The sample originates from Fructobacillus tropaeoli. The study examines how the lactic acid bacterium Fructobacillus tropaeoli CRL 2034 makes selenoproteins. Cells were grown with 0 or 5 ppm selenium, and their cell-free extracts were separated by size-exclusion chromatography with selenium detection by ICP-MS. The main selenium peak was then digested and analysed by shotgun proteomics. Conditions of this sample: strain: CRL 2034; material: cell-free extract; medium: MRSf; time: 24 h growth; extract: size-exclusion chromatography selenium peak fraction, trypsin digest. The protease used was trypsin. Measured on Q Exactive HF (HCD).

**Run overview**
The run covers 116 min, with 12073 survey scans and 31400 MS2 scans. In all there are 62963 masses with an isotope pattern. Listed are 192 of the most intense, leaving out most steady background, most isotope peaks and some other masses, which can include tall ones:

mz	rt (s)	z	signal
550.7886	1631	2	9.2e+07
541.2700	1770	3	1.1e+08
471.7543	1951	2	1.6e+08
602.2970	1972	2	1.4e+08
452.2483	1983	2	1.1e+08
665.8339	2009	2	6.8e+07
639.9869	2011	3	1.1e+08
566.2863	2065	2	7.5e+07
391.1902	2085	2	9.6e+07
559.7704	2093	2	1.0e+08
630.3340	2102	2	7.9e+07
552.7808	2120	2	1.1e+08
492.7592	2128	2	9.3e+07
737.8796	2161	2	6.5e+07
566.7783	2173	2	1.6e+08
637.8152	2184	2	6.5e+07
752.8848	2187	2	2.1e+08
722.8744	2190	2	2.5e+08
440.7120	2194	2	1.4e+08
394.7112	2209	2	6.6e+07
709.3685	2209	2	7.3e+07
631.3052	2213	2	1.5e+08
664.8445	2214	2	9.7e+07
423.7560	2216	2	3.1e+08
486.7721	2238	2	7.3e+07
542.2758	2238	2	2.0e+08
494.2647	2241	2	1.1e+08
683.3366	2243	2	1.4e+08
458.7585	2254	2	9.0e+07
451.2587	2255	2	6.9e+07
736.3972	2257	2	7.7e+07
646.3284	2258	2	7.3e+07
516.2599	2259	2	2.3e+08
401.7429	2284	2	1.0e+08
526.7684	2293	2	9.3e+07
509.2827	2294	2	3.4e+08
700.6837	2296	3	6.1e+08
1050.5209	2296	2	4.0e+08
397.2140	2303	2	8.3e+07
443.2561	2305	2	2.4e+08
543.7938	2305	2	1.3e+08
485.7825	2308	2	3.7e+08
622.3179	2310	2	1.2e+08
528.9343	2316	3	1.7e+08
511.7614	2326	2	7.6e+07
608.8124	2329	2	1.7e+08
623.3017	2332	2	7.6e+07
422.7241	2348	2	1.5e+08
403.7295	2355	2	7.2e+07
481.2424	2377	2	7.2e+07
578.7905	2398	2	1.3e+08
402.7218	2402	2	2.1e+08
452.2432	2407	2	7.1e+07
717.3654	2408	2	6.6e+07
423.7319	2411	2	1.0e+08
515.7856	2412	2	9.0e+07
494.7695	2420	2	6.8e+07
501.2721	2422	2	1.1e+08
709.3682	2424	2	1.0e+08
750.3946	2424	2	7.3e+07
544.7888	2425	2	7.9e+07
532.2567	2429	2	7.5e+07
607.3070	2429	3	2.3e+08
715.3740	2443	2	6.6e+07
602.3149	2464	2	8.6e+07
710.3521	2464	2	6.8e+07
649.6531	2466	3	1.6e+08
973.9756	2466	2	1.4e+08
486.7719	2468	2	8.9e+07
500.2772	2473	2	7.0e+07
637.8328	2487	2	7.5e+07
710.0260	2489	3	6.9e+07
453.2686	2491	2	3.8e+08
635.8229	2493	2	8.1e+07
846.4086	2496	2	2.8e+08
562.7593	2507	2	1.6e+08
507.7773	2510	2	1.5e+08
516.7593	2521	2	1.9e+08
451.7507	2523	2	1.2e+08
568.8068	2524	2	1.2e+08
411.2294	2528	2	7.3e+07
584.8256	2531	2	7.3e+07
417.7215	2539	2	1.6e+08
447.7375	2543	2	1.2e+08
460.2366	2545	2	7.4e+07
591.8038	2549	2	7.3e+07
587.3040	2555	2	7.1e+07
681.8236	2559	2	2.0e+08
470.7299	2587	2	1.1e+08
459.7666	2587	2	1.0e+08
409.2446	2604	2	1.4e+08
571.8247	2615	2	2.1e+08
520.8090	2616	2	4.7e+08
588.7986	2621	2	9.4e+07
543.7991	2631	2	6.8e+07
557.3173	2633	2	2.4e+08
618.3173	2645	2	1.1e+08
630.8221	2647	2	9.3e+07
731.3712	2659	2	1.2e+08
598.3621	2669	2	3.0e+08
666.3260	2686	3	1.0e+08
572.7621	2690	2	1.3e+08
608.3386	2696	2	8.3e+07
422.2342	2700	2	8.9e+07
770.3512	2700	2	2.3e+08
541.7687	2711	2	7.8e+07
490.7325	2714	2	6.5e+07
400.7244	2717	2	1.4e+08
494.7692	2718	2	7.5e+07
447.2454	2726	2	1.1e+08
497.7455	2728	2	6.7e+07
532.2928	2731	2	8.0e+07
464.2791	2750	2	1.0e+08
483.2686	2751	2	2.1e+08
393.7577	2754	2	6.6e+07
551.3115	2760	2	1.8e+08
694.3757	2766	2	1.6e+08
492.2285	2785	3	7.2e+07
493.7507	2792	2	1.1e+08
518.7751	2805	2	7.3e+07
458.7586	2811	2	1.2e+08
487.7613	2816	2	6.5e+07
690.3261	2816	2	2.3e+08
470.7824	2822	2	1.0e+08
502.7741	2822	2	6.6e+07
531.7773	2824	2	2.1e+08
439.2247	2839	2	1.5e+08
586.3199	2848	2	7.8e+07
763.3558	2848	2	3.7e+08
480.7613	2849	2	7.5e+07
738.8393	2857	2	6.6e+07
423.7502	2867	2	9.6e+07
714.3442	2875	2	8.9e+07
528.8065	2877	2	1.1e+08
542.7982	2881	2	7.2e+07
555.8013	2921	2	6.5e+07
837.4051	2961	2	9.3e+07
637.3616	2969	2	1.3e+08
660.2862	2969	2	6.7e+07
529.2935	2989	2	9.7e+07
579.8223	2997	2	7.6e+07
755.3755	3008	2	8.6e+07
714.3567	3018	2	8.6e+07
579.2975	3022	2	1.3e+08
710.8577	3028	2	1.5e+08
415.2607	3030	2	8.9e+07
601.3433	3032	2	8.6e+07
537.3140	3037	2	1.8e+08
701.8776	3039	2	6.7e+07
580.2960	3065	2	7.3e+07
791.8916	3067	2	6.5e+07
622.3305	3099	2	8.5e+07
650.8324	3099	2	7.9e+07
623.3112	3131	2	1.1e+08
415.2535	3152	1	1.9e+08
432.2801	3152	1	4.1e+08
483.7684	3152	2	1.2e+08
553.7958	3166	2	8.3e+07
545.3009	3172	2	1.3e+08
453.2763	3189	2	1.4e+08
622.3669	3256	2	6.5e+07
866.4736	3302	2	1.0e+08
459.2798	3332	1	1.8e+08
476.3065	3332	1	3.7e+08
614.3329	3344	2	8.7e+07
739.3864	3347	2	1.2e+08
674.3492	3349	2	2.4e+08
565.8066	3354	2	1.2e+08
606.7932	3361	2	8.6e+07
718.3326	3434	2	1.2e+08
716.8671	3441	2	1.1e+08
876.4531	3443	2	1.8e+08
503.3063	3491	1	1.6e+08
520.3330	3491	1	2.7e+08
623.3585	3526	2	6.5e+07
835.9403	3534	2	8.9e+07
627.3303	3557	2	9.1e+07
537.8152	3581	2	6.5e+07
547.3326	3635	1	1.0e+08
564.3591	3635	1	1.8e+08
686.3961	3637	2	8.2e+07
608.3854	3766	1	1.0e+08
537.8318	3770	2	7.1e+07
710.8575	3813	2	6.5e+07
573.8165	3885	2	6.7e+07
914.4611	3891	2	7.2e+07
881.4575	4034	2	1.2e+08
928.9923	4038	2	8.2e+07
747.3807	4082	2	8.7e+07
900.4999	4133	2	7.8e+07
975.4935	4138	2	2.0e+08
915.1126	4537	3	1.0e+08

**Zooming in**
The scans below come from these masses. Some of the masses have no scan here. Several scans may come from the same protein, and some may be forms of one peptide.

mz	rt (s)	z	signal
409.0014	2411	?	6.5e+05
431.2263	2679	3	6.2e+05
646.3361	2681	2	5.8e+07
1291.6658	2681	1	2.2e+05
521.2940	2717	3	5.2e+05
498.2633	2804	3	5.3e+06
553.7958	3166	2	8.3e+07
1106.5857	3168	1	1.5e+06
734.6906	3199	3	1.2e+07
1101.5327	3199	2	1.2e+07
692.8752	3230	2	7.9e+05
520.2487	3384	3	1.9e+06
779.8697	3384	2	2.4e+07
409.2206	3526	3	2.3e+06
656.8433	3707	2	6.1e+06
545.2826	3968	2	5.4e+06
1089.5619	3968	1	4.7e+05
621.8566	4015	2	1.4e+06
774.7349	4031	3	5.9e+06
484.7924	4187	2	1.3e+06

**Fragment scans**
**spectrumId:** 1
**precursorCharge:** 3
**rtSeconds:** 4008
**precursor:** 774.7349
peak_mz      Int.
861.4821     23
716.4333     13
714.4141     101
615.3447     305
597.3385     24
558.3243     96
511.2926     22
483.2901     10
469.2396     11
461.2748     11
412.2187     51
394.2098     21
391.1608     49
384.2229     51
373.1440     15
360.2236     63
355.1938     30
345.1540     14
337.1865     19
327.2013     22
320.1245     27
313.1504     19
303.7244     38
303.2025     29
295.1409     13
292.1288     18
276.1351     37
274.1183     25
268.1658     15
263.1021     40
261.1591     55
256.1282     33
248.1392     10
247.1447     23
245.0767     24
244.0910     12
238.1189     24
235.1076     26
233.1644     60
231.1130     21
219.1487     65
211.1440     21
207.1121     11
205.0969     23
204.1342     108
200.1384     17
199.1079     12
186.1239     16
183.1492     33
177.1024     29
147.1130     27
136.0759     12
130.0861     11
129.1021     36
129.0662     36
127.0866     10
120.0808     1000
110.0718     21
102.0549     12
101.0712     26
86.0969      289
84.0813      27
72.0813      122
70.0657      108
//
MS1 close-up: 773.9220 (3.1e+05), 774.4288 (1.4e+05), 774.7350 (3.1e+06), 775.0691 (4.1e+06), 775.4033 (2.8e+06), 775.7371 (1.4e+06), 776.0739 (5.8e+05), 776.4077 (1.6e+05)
Suggested sequence: AGFDEGNRPIGSFLFVGPTGVGK
Confidence: confident
Source protein: ATP-binding subunit ClpA (ClpA) (FTRO_0080070, A0A3F3H4L1)
Peak labels: 70.07: P immonium, 72.08: V immonium, 84.08: K-NH3 immonium, 86.10: L/I immonium, 101.07: a2, 102.05: E immonium, 120.08: F immonium, 129.07: b2, 129.10: y1-H2O, 130.09: y1-NH3, 147.11: y1, 177.10: internal GF-CO, 183.15: internal PI-CO, 186.12: y2-H2O, 199.11: internal PT, 204.13: y2, 205.10: internal GF, 207.11: internal SF-CO, 211.14: internal PI, 219.15: internal FV-CO, 233.16: internal FL-CO, 235.11: internal SF, 238.12: internal GPT-H2O, 245.08: internal DE, 247.14: internal FV, 248.14: a3, 256.13: internal GPT, 261.16: internal FL, 263.10: internal FD, 268.17: internal PIG, 274.12: internal GSF-H2O, 276.14: b3, 292.13: internal GSF, 303.20: y3, 313.15: internal GPTG, 320.12: internal GFD, 360.22: y4, 391.16: b4, 412.22: internal PTGVG, 461.27: y5, 558.32: y6, 597.34: y7-H2O, 615.34: y7, 714.41: y8, 861.48: y9

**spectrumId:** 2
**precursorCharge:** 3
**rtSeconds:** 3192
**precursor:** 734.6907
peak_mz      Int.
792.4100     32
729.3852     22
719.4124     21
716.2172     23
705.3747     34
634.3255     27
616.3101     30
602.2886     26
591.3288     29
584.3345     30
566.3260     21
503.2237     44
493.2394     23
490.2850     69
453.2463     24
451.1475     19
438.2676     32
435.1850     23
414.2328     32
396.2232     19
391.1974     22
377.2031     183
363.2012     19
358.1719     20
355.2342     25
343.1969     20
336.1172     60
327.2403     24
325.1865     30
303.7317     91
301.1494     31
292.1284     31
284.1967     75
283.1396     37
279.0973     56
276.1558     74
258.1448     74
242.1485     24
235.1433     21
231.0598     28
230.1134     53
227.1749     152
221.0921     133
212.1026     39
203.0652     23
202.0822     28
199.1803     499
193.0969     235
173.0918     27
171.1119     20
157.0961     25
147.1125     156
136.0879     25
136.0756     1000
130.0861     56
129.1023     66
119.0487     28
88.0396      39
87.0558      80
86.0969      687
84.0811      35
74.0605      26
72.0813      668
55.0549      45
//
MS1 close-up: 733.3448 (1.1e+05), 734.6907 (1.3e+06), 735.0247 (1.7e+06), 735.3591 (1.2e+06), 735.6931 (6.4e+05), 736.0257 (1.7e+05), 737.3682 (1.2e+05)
Suggested sequence: LIGATAGYVGYDDNSNTLTEK
Confidence: confident
Source protein: ATP-binding subunit ClpA (ClpA) (FTRO_0080070, A0A3F3H4L1)
Peak labels: 72.08: V immonium, 74.06: y1(2+), 84.08: K-NH3 immonium, 86.10: L/I immonium, 87.06: N immonium, 88.04: D immonium, 129.10: y1-H2O, 130.09: y1-NH3, 136.08: Y immonium, 147.11: y1, 157.10: internal VG, 171.11: internal IG, 173.09: internal AT, 193.10: internal GY-CO, 199.18: a2, 202.08: internal NS, 203.07: internal DD-CO, 212.10: internal GAT-H2O, 221.09: internal GY, 227.17: b2, 230.11: internal GAT, 231.06: internal DD, 242.15: internal IGA, 258.14: y2-H2O, 276.16: y2, 279.10: internal YD, 284.20: b3, 292.13: internal AGY, 301.15: internal GATA, 327.24: a4, 336.12: internal GYD, 343.20: internal IGAT, 355.23: b4, 377.20: y3, 391.20: internal AGYV, 435.19: internal VGYD, 438.27: b5-H2O, 451.15: internal GYDD, 490.29: y4, 566.33: b7-H2O, 584.33: b7, 591.33: y5, 705.37: y6, 729.39: b8-H2O, 792.41: y7

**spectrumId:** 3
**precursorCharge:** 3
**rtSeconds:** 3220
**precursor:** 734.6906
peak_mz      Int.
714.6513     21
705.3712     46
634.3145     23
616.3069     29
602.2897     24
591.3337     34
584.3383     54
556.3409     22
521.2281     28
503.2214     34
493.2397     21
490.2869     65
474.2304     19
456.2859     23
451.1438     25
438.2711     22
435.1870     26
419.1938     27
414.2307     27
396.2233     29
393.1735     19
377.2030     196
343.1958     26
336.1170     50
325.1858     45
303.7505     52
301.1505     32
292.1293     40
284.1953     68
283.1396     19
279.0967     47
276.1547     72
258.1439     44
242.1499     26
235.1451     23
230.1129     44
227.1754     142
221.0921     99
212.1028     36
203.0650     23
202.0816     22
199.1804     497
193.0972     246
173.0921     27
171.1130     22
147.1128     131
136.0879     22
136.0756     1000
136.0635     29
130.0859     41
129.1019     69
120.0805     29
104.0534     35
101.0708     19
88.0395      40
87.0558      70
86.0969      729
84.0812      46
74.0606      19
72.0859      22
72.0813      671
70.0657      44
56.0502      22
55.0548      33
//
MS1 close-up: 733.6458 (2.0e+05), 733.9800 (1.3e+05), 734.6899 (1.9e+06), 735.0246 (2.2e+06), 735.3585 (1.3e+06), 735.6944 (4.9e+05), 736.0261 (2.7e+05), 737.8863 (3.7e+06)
The same precursor as scan 2 and at about the same time. Shared peaks include that scan's b7, y1, y1(2+), y2, y3, y4, y5 and y6.
Suggested sequence: LIGATAGYVGYDDNSNTLTEK
Confidence: confident
Source protein: ATP-binding subunit ClpA (ClpA) (FTRO_0080070, A0A3F3H4L1)
Peak labels: 72.08: V immonium, 74.06: y1(2+), 84.08: K-NH3 immonium, 86.10: L/I immonium, 87.06: N immonium, 88.04: D immonium, 129.10: y1-H2O, 130.09: y1-NH3, 136.08: Y immonium, 147.11: y1, 171.11: internal IG, 173.09: internal AT, 193.10: internal GY-CO, 199.18: a2, 202.08: internal NS, 212.10: internal GAT-H2O, 221.09: internal GY, 227.18: b2, 230.11: internal GAT, 242.15: internal IGA, 258.14: y2-H2O, 276.15: y2, 279.10: internal YD, 284.20: b3, 292.13: internal AGY, 301.15: internal GATA, 336.12: internal GYD, 343.20: internal IGAT, 377.20: y3, 393.17: internal TAGY, 435.19: internal VGYD, 438.27: b5-H2O, 451.14: internal GYDD, 456.29: b5, 490.29: y4, 556.34: a7, 584.34: b7, 591.33: y5, 705.37: y6

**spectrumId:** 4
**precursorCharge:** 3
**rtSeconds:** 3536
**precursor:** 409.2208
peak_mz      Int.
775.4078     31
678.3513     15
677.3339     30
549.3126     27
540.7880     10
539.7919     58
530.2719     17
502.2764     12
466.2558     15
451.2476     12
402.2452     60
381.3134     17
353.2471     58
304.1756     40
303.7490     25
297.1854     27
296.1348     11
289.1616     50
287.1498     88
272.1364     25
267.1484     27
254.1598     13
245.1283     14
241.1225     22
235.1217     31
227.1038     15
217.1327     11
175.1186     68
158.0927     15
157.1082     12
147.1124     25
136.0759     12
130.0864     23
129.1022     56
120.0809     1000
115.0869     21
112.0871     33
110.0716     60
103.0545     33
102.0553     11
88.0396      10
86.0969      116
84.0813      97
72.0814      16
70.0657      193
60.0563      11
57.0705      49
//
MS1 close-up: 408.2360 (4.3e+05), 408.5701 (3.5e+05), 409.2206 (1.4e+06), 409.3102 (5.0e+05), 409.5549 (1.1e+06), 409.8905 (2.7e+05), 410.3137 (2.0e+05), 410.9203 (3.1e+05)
Suggested sequence: FFRPEFLNR
Confidence: confident
Source protein: ATP-binding subunit ClpA (ClpA) (FTRO_0080070, A0A3F3H4L1)
Peak labels: 70.07: P immonium, 86.10: L/I immonium, 102.06: E immonium, 112.09: R-NH3 immonium, 120.08: F immonium, 157.11: y1-H2O, 158.09: y1-NH3, 175.12: y1, 227.10: internal PE, 254.16: internal RP, 267.15: a2, 272.14: y2-NH3, 289.16: y2, 304.18: internal FR, 402.25: y3, 451.25: b3, 466.26: y7(2+), 530.27: internal FRPE, 539.79: y8(2+), 549.31: y4, 677.33: b5, 678.35: y5, 775.41: y6

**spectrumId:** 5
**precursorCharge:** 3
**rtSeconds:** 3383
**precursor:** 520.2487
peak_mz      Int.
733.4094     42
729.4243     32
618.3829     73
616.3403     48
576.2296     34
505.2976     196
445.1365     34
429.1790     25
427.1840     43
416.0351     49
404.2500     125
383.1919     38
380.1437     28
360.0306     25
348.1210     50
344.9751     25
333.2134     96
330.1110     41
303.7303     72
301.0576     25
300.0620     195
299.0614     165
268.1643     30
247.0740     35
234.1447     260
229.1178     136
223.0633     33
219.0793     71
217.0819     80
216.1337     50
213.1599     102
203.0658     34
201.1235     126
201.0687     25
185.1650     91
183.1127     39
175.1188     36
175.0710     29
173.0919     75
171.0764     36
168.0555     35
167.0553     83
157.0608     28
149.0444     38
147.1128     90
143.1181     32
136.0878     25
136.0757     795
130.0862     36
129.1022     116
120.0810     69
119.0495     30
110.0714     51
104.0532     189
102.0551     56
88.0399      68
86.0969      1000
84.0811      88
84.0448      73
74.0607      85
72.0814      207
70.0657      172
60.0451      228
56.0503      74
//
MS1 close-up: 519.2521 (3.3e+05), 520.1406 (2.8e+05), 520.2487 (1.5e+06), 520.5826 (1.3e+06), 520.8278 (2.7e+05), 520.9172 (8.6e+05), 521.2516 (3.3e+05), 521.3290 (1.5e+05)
Suggested sequence: LDMSEYSDLTAVSK
Confidence: confident
Source protein: ATP-binding subunit ClpA (ClpA) (FTRO_0080070, A0A3F3H4L1)
Peak labels: 60.05: S immonium, 72.08: V immonium, 74.06: y1(2+), 84.04: E-H2O immonium, 84.08: K-NH3 immonium, 86.10: L/I immonium, 88.04: D immonium, 102.06: E immonium, 104.05: M immonium, 129.10: y1-H2O, 130.09: y1-NH3, 136.08: Y immonium, 147.11: y1, 173.09: internal TA, 175.07: internal SD-CO, 201.07: internal MS-H2O, 201.12: a2, 203.07: internal SD, 216.13: y2-H2O, 217.08: internal SE, 219.08: internal MS, 229.12: b2, 234.14: y2, 247.07: internal DM, 330.11: internal MSE-H2O, 333.21: y3, 348.12: internal MSE, 380.14: internal SEY, 404.25: y4, 429.18: b4-H2O, 505.30: y5, 576.23: b5, 618.38: y6, 733.41: y7

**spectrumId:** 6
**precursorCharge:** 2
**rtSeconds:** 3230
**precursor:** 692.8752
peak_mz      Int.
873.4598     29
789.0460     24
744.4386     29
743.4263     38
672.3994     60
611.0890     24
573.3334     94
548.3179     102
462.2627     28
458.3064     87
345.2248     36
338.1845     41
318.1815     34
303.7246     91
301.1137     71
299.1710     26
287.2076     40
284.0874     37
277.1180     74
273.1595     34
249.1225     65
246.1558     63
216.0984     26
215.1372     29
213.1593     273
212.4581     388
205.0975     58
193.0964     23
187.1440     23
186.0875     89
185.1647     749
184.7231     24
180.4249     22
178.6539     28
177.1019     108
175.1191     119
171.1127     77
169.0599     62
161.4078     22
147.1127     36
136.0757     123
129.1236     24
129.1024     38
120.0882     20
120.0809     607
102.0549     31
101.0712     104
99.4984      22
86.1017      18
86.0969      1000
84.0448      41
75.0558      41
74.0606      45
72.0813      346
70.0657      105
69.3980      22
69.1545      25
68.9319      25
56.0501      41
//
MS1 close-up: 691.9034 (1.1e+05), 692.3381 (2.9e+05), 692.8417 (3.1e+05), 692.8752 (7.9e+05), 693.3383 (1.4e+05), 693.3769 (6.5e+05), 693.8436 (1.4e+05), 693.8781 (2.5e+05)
Suggested sequence: VIGQDEAVDLVAR
Confidence: confident
Source protein: ATP-binding subunit ClpA (ClpA) (FTRO_0080070, A0A3F3H4L1)
Peak labels: 72.08: V immonium, 84.04: E-H2O immonium, 86.10: L/I immonium, 101.07: Q immonium, 102.05: E immonium, 171.11: internal IG, 175.12: y1, 185.16: a2, 186.09: internal GQ, 213.16: b2, 246.16: y2, 299.17: internal IGQ, 301.11: internal GQD, 345.22: y3, 458.31: y4, 573.33: y5, 672.40: y6, 743.43: y7

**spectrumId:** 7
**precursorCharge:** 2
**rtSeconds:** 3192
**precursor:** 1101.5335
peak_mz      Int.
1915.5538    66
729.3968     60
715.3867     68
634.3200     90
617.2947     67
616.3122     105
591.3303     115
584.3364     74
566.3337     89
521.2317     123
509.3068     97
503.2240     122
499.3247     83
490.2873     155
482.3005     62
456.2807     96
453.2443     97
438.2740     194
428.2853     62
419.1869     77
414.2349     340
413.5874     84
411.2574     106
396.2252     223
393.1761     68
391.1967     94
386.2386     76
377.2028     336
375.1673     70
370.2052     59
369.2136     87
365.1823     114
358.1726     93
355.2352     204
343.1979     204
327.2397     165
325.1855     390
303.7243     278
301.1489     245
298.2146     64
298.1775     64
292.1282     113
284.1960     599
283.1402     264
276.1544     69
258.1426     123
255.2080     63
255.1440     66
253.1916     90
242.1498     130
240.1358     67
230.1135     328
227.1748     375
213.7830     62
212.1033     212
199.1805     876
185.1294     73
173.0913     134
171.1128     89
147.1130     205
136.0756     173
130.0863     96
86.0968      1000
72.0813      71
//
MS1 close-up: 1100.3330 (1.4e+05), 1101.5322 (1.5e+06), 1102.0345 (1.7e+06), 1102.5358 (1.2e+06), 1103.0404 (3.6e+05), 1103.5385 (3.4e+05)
Same neutral mass as scan 2, at another charge and at about the same time. Shared peaks include that scan's b3, b4, b7, y1, y2, y3, y4 and y5.
Suggested sequence: LIGATAGYVGYDDNSNTLTEK
Confidence: confident
Source protein: ATP-binding subunit ClpA (ClpA) (FTRO_0080070, A0A3F3H4L1)
Peak labels: 72.08: V immonium, 86.10: L/I immonium, 130.09: y1-NH3, 136.08: Y immonium, 147.11: y1, 171.11: internal IG, 173.09: internal AT, 199.18: a2, 212.10: internal GAT-H2O, 227.17: b2, 230.11: internal GAT, 242.15: internal IGA, 258.14: y2-H2O, 276.15: y2, 284.20: b3, 292.13: internal AGY, 301.15: internal GATA, 327.24: a4, 343.20: internal IGAT, 355.24: b4, 377.20: y3, 391.20: internal AGYV, 393.18: internal TAGY, 428.29: a5, 438.27: b5-H2O, 456.28: b5, 490.29: y4, 509.31: b6-H2O, 566.33: b7-H2O, 584.34: b7, 591.33: y5, 729.40: b8-H2O

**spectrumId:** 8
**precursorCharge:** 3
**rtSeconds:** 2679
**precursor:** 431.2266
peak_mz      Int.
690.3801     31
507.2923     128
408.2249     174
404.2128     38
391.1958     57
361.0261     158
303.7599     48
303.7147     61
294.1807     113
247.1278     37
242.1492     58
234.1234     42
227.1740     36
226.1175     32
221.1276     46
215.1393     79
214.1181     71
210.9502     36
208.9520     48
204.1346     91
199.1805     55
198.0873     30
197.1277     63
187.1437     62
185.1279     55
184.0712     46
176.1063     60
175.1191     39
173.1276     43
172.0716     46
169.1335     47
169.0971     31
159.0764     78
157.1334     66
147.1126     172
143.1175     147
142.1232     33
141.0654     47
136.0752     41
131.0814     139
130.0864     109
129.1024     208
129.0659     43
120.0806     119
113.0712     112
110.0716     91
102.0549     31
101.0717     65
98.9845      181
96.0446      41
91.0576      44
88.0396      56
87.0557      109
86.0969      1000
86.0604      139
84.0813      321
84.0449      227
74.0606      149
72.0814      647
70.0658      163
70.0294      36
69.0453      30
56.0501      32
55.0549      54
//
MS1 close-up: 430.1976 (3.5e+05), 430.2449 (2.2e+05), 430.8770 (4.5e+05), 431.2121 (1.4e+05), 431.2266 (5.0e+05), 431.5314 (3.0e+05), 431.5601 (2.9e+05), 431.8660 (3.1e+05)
Suggested sequence: LTDGQGNVVNFK
Confidence: fairly confident
Source protein: ATP-binding subunit ClpA (ClpA) (FTRO_0080070, A0A3F3H4L1)
Peak labels: 72.08: V immonium, 74.06: y1(2+), 84.04: Q-NH3 immonium, 84.08: K-NH3 immonium, 86.10: L/I immonium, 87.06: N immonium, 88.04: D immonium, 101.07: Q immonium, 120.08: F immonium, 129.10: y1-H2O, 130.09: y1-NH3, 147.11: y1, 172.07: internal GN, 187.14: a2, 197.13: b2-H2O, 214.12: internal NV, 215.14: b2, 294.18: y2, 391.20: y3-NH3, 408.22: y3, 507.29: y4

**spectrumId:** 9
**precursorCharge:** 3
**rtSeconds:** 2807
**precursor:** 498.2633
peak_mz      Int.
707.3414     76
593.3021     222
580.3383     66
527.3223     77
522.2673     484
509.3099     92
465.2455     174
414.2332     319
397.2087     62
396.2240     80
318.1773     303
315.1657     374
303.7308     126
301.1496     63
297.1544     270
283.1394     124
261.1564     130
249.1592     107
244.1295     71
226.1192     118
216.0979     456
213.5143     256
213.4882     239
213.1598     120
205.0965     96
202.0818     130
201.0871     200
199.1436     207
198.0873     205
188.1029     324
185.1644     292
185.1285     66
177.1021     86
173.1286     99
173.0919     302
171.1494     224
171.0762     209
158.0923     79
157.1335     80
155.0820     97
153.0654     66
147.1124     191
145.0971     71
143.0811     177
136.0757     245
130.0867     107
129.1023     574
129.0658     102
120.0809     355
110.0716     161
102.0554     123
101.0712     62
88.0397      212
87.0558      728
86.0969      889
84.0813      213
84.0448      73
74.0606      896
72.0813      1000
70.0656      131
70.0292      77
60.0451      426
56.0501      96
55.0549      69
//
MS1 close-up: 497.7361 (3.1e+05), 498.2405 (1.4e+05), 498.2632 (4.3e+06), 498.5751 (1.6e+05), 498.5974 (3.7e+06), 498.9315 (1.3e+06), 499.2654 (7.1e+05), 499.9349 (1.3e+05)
Suggested sequence: NTVVIATSNAGFGNK
Confidence: confident
Source protein: ATP-binding subunit ClpA (ClpA) (FTRO_0080070, A0A3F3H4L1)
Peak labels: 60.05: S immonium, 72.08: V immonium, 74.06: y1(2+), 84.08: K-NH3 immonium, 86.10: L/I immonium, 87.06: a1, 101.07: internal AG-CO, 120.08: F immonium, 129.07: internal AG, 129.10: y1-H2O, 130.09: y1-NH3, 145.10: internal AT-CO, 147.11: y1, 155.08: internal AT-H2O, 157.13: internal IA-CO, 171.15: internal VV-CO, 173.09: internal AT, 177.10: internal GF-CO, 185.13: internal IA, 185.16: internal VI-CO, 188.10: a2, 198.09: b2-H2O, 199.14: internal VV, 202.08: internal SN, 205.10: internal GF, 213.16: internal VI, 216.10: b2, 244.13: y2-NH3, 261.16: y2, 297.15: y6(2+), 301.15: y3-NH3, 315.17: b3, 318.18: y3, 396.22: b4-H2O, 397.21: b4-NH3, 414.23: b4, 465.25: y4, 509.31: b5-H2O, 522.27: y5, 527.32: b5, 580.34: b6-H2O, 593.30: y6, 707.34: y7

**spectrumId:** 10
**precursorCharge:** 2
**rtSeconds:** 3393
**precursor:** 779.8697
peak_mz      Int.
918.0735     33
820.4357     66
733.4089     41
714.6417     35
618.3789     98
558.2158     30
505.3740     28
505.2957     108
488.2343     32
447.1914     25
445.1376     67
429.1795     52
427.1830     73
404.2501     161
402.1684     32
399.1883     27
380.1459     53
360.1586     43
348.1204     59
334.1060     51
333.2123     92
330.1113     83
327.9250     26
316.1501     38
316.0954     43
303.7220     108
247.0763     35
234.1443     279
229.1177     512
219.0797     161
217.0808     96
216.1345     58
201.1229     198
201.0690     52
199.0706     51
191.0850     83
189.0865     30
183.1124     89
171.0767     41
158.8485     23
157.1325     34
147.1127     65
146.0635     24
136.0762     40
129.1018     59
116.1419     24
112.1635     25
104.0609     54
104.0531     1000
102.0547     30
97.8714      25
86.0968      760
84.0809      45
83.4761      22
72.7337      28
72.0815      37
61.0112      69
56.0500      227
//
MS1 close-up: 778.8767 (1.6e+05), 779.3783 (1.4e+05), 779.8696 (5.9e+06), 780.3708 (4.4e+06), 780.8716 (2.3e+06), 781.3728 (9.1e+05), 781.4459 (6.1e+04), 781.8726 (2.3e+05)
Same neutral mass as scan 5, in a different charge state and at about the same time. The peaks in common include scan 5's b2, y1, y2, y3, y4, y5, y6 and y7.
Suggested sequence: LDMSEYSDLTAVSK
Confidence: confident
Source protein: ATP-binding subunit ClpA (ClpA) (FTRO_0080070, A0A3F3H4L1)
Peak labels: 72.08: V immonium, 84.08: K-NH3 immonium, 86.10: L/I immonium, 102.05: E immonium, 104.05: M immonium, 129.10: y1-H2O, 136.08: Y immonium, 147.11: y1, 189.09: internal SE-CO, 191.09: internal MS-CO, 199.07: internal SE-H2O, 201.07: internal MS-H2O, 201.12: a2, 216.13: y2-H2O, 217.08: internal SE, 219.08: internal MS, 229.12: b2, 234.14: y2, 247.08: internal DM, 316.10: internal DMS-H2O, 316.15: internal SDL, 330.11: internal MSE-H2O, 333.21: y3, 334.11: internal DMS, 348.12: internal MSE, 360.16: b3, 380.15: internal SEY, 404.25: y4, 429.18: b4-H2O, 447.19: b4, 505.30: y5, 558.22: b5-H2O, 618.38: y6, 733.41: y7, 820.44: y8

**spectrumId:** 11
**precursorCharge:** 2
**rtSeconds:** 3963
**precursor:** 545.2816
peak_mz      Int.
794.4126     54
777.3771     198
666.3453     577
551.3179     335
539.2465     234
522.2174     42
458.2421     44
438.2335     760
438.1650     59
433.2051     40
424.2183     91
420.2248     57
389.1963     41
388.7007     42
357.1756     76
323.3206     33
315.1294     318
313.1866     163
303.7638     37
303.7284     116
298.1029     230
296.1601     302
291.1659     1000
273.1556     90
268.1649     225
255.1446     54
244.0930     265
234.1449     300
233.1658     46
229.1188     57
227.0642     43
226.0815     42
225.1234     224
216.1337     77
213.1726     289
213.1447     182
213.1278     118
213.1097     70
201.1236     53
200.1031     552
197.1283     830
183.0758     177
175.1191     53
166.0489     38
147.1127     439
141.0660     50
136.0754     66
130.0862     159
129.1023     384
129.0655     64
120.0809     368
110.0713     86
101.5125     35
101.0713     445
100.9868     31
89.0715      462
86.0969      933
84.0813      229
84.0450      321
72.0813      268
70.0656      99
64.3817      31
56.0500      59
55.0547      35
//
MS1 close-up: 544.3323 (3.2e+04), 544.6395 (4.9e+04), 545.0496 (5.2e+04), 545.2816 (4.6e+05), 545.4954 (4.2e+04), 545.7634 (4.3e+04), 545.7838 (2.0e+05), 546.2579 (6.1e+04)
Suggested sequence: (pyro)-QLAQDLFGSK
Confidence: confident
Source protein: ATP-binding subunit ClpA (ClpA) (FTRO_0080070, A0A3F3H4L1)
Peak labels: 84.05: a1, 84.08: K-NH3 immonium, 86.10: L/I immonium, 101.07: Q immonium, 120.08: F immonium, 129.10: y1-H2O, 130.09: y1-NH3, 147.11: y1, 197.13: a2, 200.10: internal AQ, 201.12: internal DL-CO, 216.13: y2-H2O, 225.12: b2, 229.12: internal DL, 234.14: y2, 244.09: internal QD, 268.16: a3, 273.16: y3-H2O, 291.17: y3, 296.16: b3, 313.19: internal LAQ, 315.13: internal AQD, 357.18: internal QDL, 388.70: y7-H2O(2+), 389.20: y7-NH3(2+), 420.22: y4-H2O, 424.22: b4, 433.21: internal DLFG, 438.23: y4, 522.22: b5-NH3, 539.25: b5, 551.32: y5, 666.35: y6, 777.38: y7-NH3

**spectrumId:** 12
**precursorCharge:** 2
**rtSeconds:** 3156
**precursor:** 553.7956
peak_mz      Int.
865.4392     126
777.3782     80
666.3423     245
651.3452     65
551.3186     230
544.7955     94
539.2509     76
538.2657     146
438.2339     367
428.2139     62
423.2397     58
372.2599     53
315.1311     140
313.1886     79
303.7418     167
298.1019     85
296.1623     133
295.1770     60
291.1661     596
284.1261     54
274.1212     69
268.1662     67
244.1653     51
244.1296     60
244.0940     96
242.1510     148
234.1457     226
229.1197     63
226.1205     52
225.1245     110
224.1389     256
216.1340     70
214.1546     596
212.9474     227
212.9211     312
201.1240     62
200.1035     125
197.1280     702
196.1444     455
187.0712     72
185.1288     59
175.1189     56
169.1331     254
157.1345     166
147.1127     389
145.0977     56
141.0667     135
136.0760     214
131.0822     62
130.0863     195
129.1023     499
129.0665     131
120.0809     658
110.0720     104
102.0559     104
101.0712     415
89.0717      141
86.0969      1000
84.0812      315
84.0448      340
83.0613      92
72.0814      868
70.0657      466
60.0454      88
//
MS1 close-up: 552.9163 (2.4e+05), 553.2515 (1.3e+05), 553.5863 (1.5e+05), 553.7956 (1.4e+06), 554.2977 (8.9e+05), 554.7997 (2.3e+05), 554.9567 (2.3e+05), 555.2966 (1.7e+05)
Relative to scan 11, the neutral mass is about 17.03 Da heavier. Recurring here: that scan's y1, y2, y3, y4, y5 and y6. Shifted by that mass: scan 11's b2 to 242.15, b3 to 313.19.
Suggested sequence: QLAQDLFGSK
Confidence: confident
Source protein: ATP-binding subunit ClpA (ClpA) (FTRO_0080070, A0A3F3H4L1)
Peak labels: 60.05: S immonium, 84.04: Q-NH3 immonium, 84.08: K-NH3 immonium, 86.10: L/I immonium, 101.07: a1, 120.08: F immonium, 129.10: y1-H2O, 130.09: y1-NH3, 147.11: y1, 157.13: internal LA-CO, 185.13: internal LA, 200.10: internal AQ, 201.12: internal DL-CO, 214.15: a2, 216.13: y2-H2O, 224.14: b2-H2O, 225.12: b2-NH3, 229.12: internal DL, 234.15: y2, 242.15: b2, 244.09: internal QD, 291.17: y3, 295.18: b3-H2O, 296.16: b3-NH3, 313.19: b3, 315.13: internal AQD, 423.24: b4-H2O, 428.21: internal LAQD, 438.23: y4, 538.27: b5-H2O, 539.25: b5-NH3, 544.80: p-H2O(2+), 551.32: y5, 651.35: b6-H2O, 666.34: y6, 777.38: y7-NH3, 865.44: y8

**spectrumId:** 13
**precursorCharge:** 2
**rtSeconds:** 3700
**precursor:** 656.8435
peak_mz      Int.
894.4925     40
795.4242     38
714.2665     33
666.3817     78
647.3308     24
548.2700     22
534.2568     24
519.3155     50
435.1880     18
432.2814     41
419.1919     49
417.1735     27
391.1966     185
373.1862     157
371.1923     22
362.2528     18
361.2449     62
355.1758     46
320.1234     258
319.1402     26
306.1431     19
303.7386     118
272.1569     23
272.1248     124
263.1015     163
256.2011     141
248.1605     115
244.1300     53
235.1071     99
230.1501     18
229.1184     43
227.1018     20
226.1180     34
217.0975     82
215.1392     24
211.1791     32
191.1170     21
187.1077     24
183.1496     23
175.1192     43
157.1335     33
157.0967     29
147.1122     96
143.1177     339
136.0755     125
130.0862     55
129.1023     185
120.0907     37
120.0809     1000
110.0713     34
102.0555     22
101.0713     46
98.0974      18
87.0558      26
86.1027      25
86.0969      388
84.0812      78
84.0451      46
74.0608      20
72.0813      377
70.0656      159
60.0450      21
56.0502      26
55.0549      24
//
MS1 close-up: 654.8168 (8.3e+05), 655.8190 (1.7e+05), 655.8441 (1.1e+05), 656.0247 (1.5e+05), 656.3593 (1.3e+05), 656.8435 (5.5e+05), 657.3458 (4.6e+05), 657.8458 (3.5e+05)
Suggested sequence: FN(deam)GVVEFSALTK
Confidence: confident
Source protein: ATP-binding subunit ClpA (ClpA) (FTRO_0080070, A0A3F3H4L1)
Peak labels: 60.05: S immonium, 72.08: V immonium, 74.06: T immonium, 84.05: E-H2O immonium, 84.08: K-NH3 immonium, 86.10: L/I immonium, 102.06: E immonium, 120.08: F immonium, 129.10: y1-H2O, 130.09: y1-NH3, 147.11: y1, 157.10: internal GV, 215.14: internal LT, 229.12: internal VE, 230.15: y2-H2O, 235.11: a2, 248.16: y2, 263.10: b2, 272.12: internal N(deam)GV, 306.14: internal FSA, 320.12: b3, 361.24: y3, 371.19: internal N(deam)GVV, 391.20: a4, 419.19: b4, 432.28: y4, 435.19: internal EFSA, 519.32: y5, 666.38: y6, 795.42: y7, 894.49: y8

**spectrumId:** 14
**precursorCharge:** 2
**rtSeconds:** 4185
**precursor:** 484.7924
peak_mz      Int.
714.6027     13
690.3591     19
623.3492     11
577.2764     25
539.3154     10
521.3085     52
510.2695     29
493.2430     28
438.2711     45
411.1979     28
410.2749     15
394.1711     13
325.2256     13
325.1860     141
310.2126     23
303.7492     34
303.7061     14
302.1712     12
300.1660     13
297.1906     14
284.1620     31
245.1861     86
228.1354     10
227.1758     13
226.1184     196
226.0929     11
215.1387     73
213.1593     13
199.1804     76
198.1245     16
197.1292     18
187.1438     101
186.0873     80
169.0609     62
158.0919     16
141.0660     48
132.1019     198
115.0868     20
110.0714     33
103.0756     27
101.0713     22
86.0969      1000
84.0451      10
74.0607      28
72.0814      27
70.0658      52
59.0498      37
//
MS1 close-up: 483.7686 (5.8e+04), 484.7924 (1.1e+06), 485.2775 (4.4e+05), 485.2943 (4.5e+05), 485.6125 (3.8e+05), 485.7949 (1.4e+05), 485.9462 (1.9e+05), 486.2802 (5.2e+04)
Suggested sequence: ANPQVLTLL
Confidence: confident
Source protein: ATP-binding subunit ClpA (ClpA) (FTRO_0080070, A0A3F3H4L1)
Peak labels: 70.07: P immonium, 72.08: V immonium, 74.06: T immonium, 84.05: Q-NH3 immonium, 86.10: L/I immonium, 101.07: Q immonium, 132.10: y1, 158.09: a2, 169.06: b2-NH3, 186.09: b2, 187.14: internal LT-CO, 197.13: internal LT-H2O, 198.12: internal PQ-CO, 213.16: internal VL, 215.14: internal LT, 226.12: internal PQ, 227.18: y2-H2O, 228.14: internal QV, 245.19: y2, 325.19: internal PQV, 394.17: b4-NH3, 411.20: b4, 438.27: internal PQVL, 493.24: b5-NH3, 510.27: b5, 539.32: internal PQVLT, 623.35: b6

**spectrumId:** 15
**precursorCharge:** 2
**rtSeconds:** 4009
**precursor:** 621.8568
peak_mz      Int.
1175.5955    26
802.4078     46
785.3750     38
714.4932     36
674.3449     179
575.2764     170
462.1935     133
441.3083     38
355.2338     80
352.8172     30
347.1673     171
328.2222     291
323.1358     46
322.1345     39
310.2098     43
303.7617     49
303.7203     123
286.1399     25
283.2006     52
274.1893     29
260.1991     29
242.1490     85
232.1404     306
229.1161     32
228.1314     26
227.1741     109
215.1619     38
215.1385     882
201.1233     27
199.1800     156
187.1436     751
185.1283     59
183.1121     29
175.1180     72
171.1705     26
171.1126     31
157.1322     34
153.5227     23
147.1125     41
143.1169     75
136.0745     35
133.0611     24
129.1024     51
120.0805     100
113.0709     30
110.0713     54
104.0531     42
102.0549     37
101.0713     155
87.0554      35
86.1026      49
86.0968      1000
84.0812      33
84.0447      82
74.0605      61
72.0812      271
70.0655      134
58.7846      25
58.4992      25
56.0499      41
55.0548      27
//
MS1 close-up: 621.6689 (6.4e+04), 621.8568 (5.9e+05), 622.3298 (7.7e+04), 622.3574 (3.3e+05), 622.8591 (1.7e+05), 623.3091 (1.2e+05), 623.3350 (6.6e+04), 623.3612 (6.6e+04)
Suggested sequence: TLLLQVLDDGR
Confidence: confident
Source protein: ATP-binding subunit ClpA (ClpA) (FTRO_0080070, A0A3F3H4L1)
Peak labels: 72.08: V immonium, 74.06: a1, 84.04: Q-NH3 immonium, 86.10: L/I immonium, 101.07: Q immonium, 175.12: y1, 187.14: a2, 199.18: internal LL-CO, 201.12: internal LD-CO, 215.14: b2, 227.17: internal LL, 229.12: internal LD, 232.14: y2, 242.15: internal LQ, 310.21: b3-H2O, 328.22: b3, 347.17: y3, 355.23: internal LLQ, 441.31: b4, 462.19: y4, 575.28: y5, 674.34: y6, 785.38: y7-NH3, 802.41: y7

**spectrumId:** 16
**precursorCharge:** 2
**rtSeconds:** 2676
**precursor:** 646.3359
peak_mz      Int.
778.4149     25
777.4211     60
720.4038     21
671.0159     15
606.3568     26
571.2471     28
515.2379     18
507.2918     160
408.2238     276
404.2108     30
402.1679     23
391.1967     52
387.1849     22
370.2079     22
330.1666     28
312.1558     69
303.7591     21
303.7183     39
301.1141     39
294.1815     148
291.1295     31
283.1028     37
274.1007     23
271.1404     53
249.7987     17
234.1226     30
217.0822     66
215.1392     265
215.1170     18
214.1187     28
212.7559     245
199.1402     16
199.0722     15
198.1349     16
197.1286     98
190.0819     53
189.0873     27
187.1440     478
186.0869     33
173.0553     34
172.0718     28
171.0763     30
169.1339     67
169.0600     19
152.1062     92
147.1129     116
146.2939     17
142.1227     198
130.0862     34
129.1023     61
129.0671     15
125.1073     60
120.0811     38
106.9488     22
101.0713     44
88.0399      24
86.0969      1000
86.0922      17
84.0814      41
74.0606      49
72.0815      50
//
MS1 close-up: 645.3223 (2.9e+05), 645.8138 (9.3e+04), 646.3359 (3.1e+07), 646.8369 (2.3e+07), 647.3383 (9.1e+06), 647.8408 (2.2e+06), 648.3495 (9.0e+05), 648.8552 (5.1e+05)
Same neutral mass as scan 8, in a different charge state and at about the same time. Recurring here: that scan's b2, y1, y2, y3 and y4.
Suggested sequence: LTDGQGNVVNFK
Confidence: confident
Source protein: ATP-binding subunit ClpA (ClpA) (FTRO_0080070, A0A3F3H4L1)
Peak labels: 72.08: V immonium, 74.06: T immonium, 84.08: K-NH3 immonium, 86.10: L/I immonium, 88.04: D immonium, 101.07: Q immonium, 120.08: F immonium, 129.10: y1-H2O, 130.09: y1-NH3, 147.11: y1, 172.07: internal GN, 173.06: internal DG, 186.09: internal GQ, 187.14: a2, 189.09: internal TD-CO, 197.13: b2-H2O, 199.07: internal TD-H2O, 214.12: internal NV, 215.14: b2, 217.08: internal TD, 271.14: internal GNV, 274.10: internal TDG, 294.18: y2, 301.11: internal DGQ, 312.16: b3-H2O, 330.17: b3, 370.21: internal GNVV, 387.18: b4, 391.20: y3-NH3, 408.22: y3, 507.29: y4, 515.24: b5, 606.36: y5, 720.40: y6, 777.42: y7

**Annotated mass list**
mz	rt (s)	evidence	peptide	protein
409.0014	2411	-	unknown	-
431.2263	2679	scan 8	LTDGQGNVVNFK	ATP-binding subunit ClpA (ClpA) (A0A3F3H4L1)
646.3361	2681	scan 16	LTDGQGNVVNFK	ATP-binding subunit ClpA (ClpA) (A0A3F3H4L1)
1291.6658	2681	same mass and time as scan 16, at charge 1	LTDGQGNVVNFK	ATP-binding subunit ClpA (ClpA) (A0A3F3H4L1)
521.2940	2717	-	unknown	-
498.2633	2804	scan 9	NTVVIATSNAGFGNK	ATP-binding subunit ClpA (ClpA) (A0A3F3H4L1)
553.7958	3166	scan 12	QLAQDLFGSK	ATP-binding subunit ClpA (ClpA) (A0A3F3H4L1)
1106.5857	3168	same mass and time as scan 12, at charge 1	QLAQDLFGSK	ATP-binding subunit ClpA (ClpA) (A0A3F3H4L1)
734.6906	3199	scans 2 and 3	LIGATAGYVGYDDNSNTLTEK	ATP-binding subunit ClpA (ClpA) (A0A3F3H4L1)
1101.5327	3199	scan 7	LIGATAGYVGYDDNSNTLTEK	ATP-binding subunit ClpA (ClpA) (A0A3F3H4L1)
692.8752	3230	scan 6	VIGQDEAVDLVAR	ATP-binding subunit ClpA (ClpA) (A0A3F3H4L1)
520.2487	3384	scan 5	LDMSEYSDLTAVSK	ATP-binding subunit ClpA (ClpA) (A0A3F3H4L1)
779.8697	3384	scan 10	LDMSEYSDLTAVSK	ATP-binding subunit ClpA (ClpA) (A0A3F3H4L1)
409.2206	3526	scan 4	FFRPEFLNR	ATP-binding subunit ClpA (ClpA) (A0A3F3H4L1)
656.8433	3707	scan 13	FN(deam)GVVEFSALTK	ATP-binding subunit ClpA (ClpA) (A0A3F3H4L1)
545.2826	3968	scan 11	(pyro)-QLAQDLFGSK	ATP-binding subunit ClpA (ClpA) (A0A3F3H4L1)
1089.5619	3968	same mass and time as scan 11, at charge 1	(pyro)-QLAQDLFGSK	ATP-binding subunit ClpA (ClpA) (A0A3F3H4L1)
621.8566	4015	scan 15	TLLLQVLDDGR	ATP-binding subunit ClpA (ClpA) (A0A3F3H4L1)
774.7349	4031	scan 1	AGFDEGNRPIGSFLFVGPTGVGK	ATP-binding subunit ClpA (ClpA) (A0A3F3H4L1)
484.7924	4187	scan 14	ANPQVLTLL	ATP-binding subunit ClpA (ClpA) (A0A3F3H4L1)

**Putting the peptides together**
- Scans 1, 2, 3, 4, 5, 6, 7, 8, 9, 10, 11, 12, 13, 14, 15 and 16: 11 peptides of ATP-binding subunit ClpA (ClpA) (FTRO_0080070, A0A3F3H4L1). These scans cover residues 428-440, 447-469, 475-484, 490-524, 541-584 and 598-618 of its 720 residues.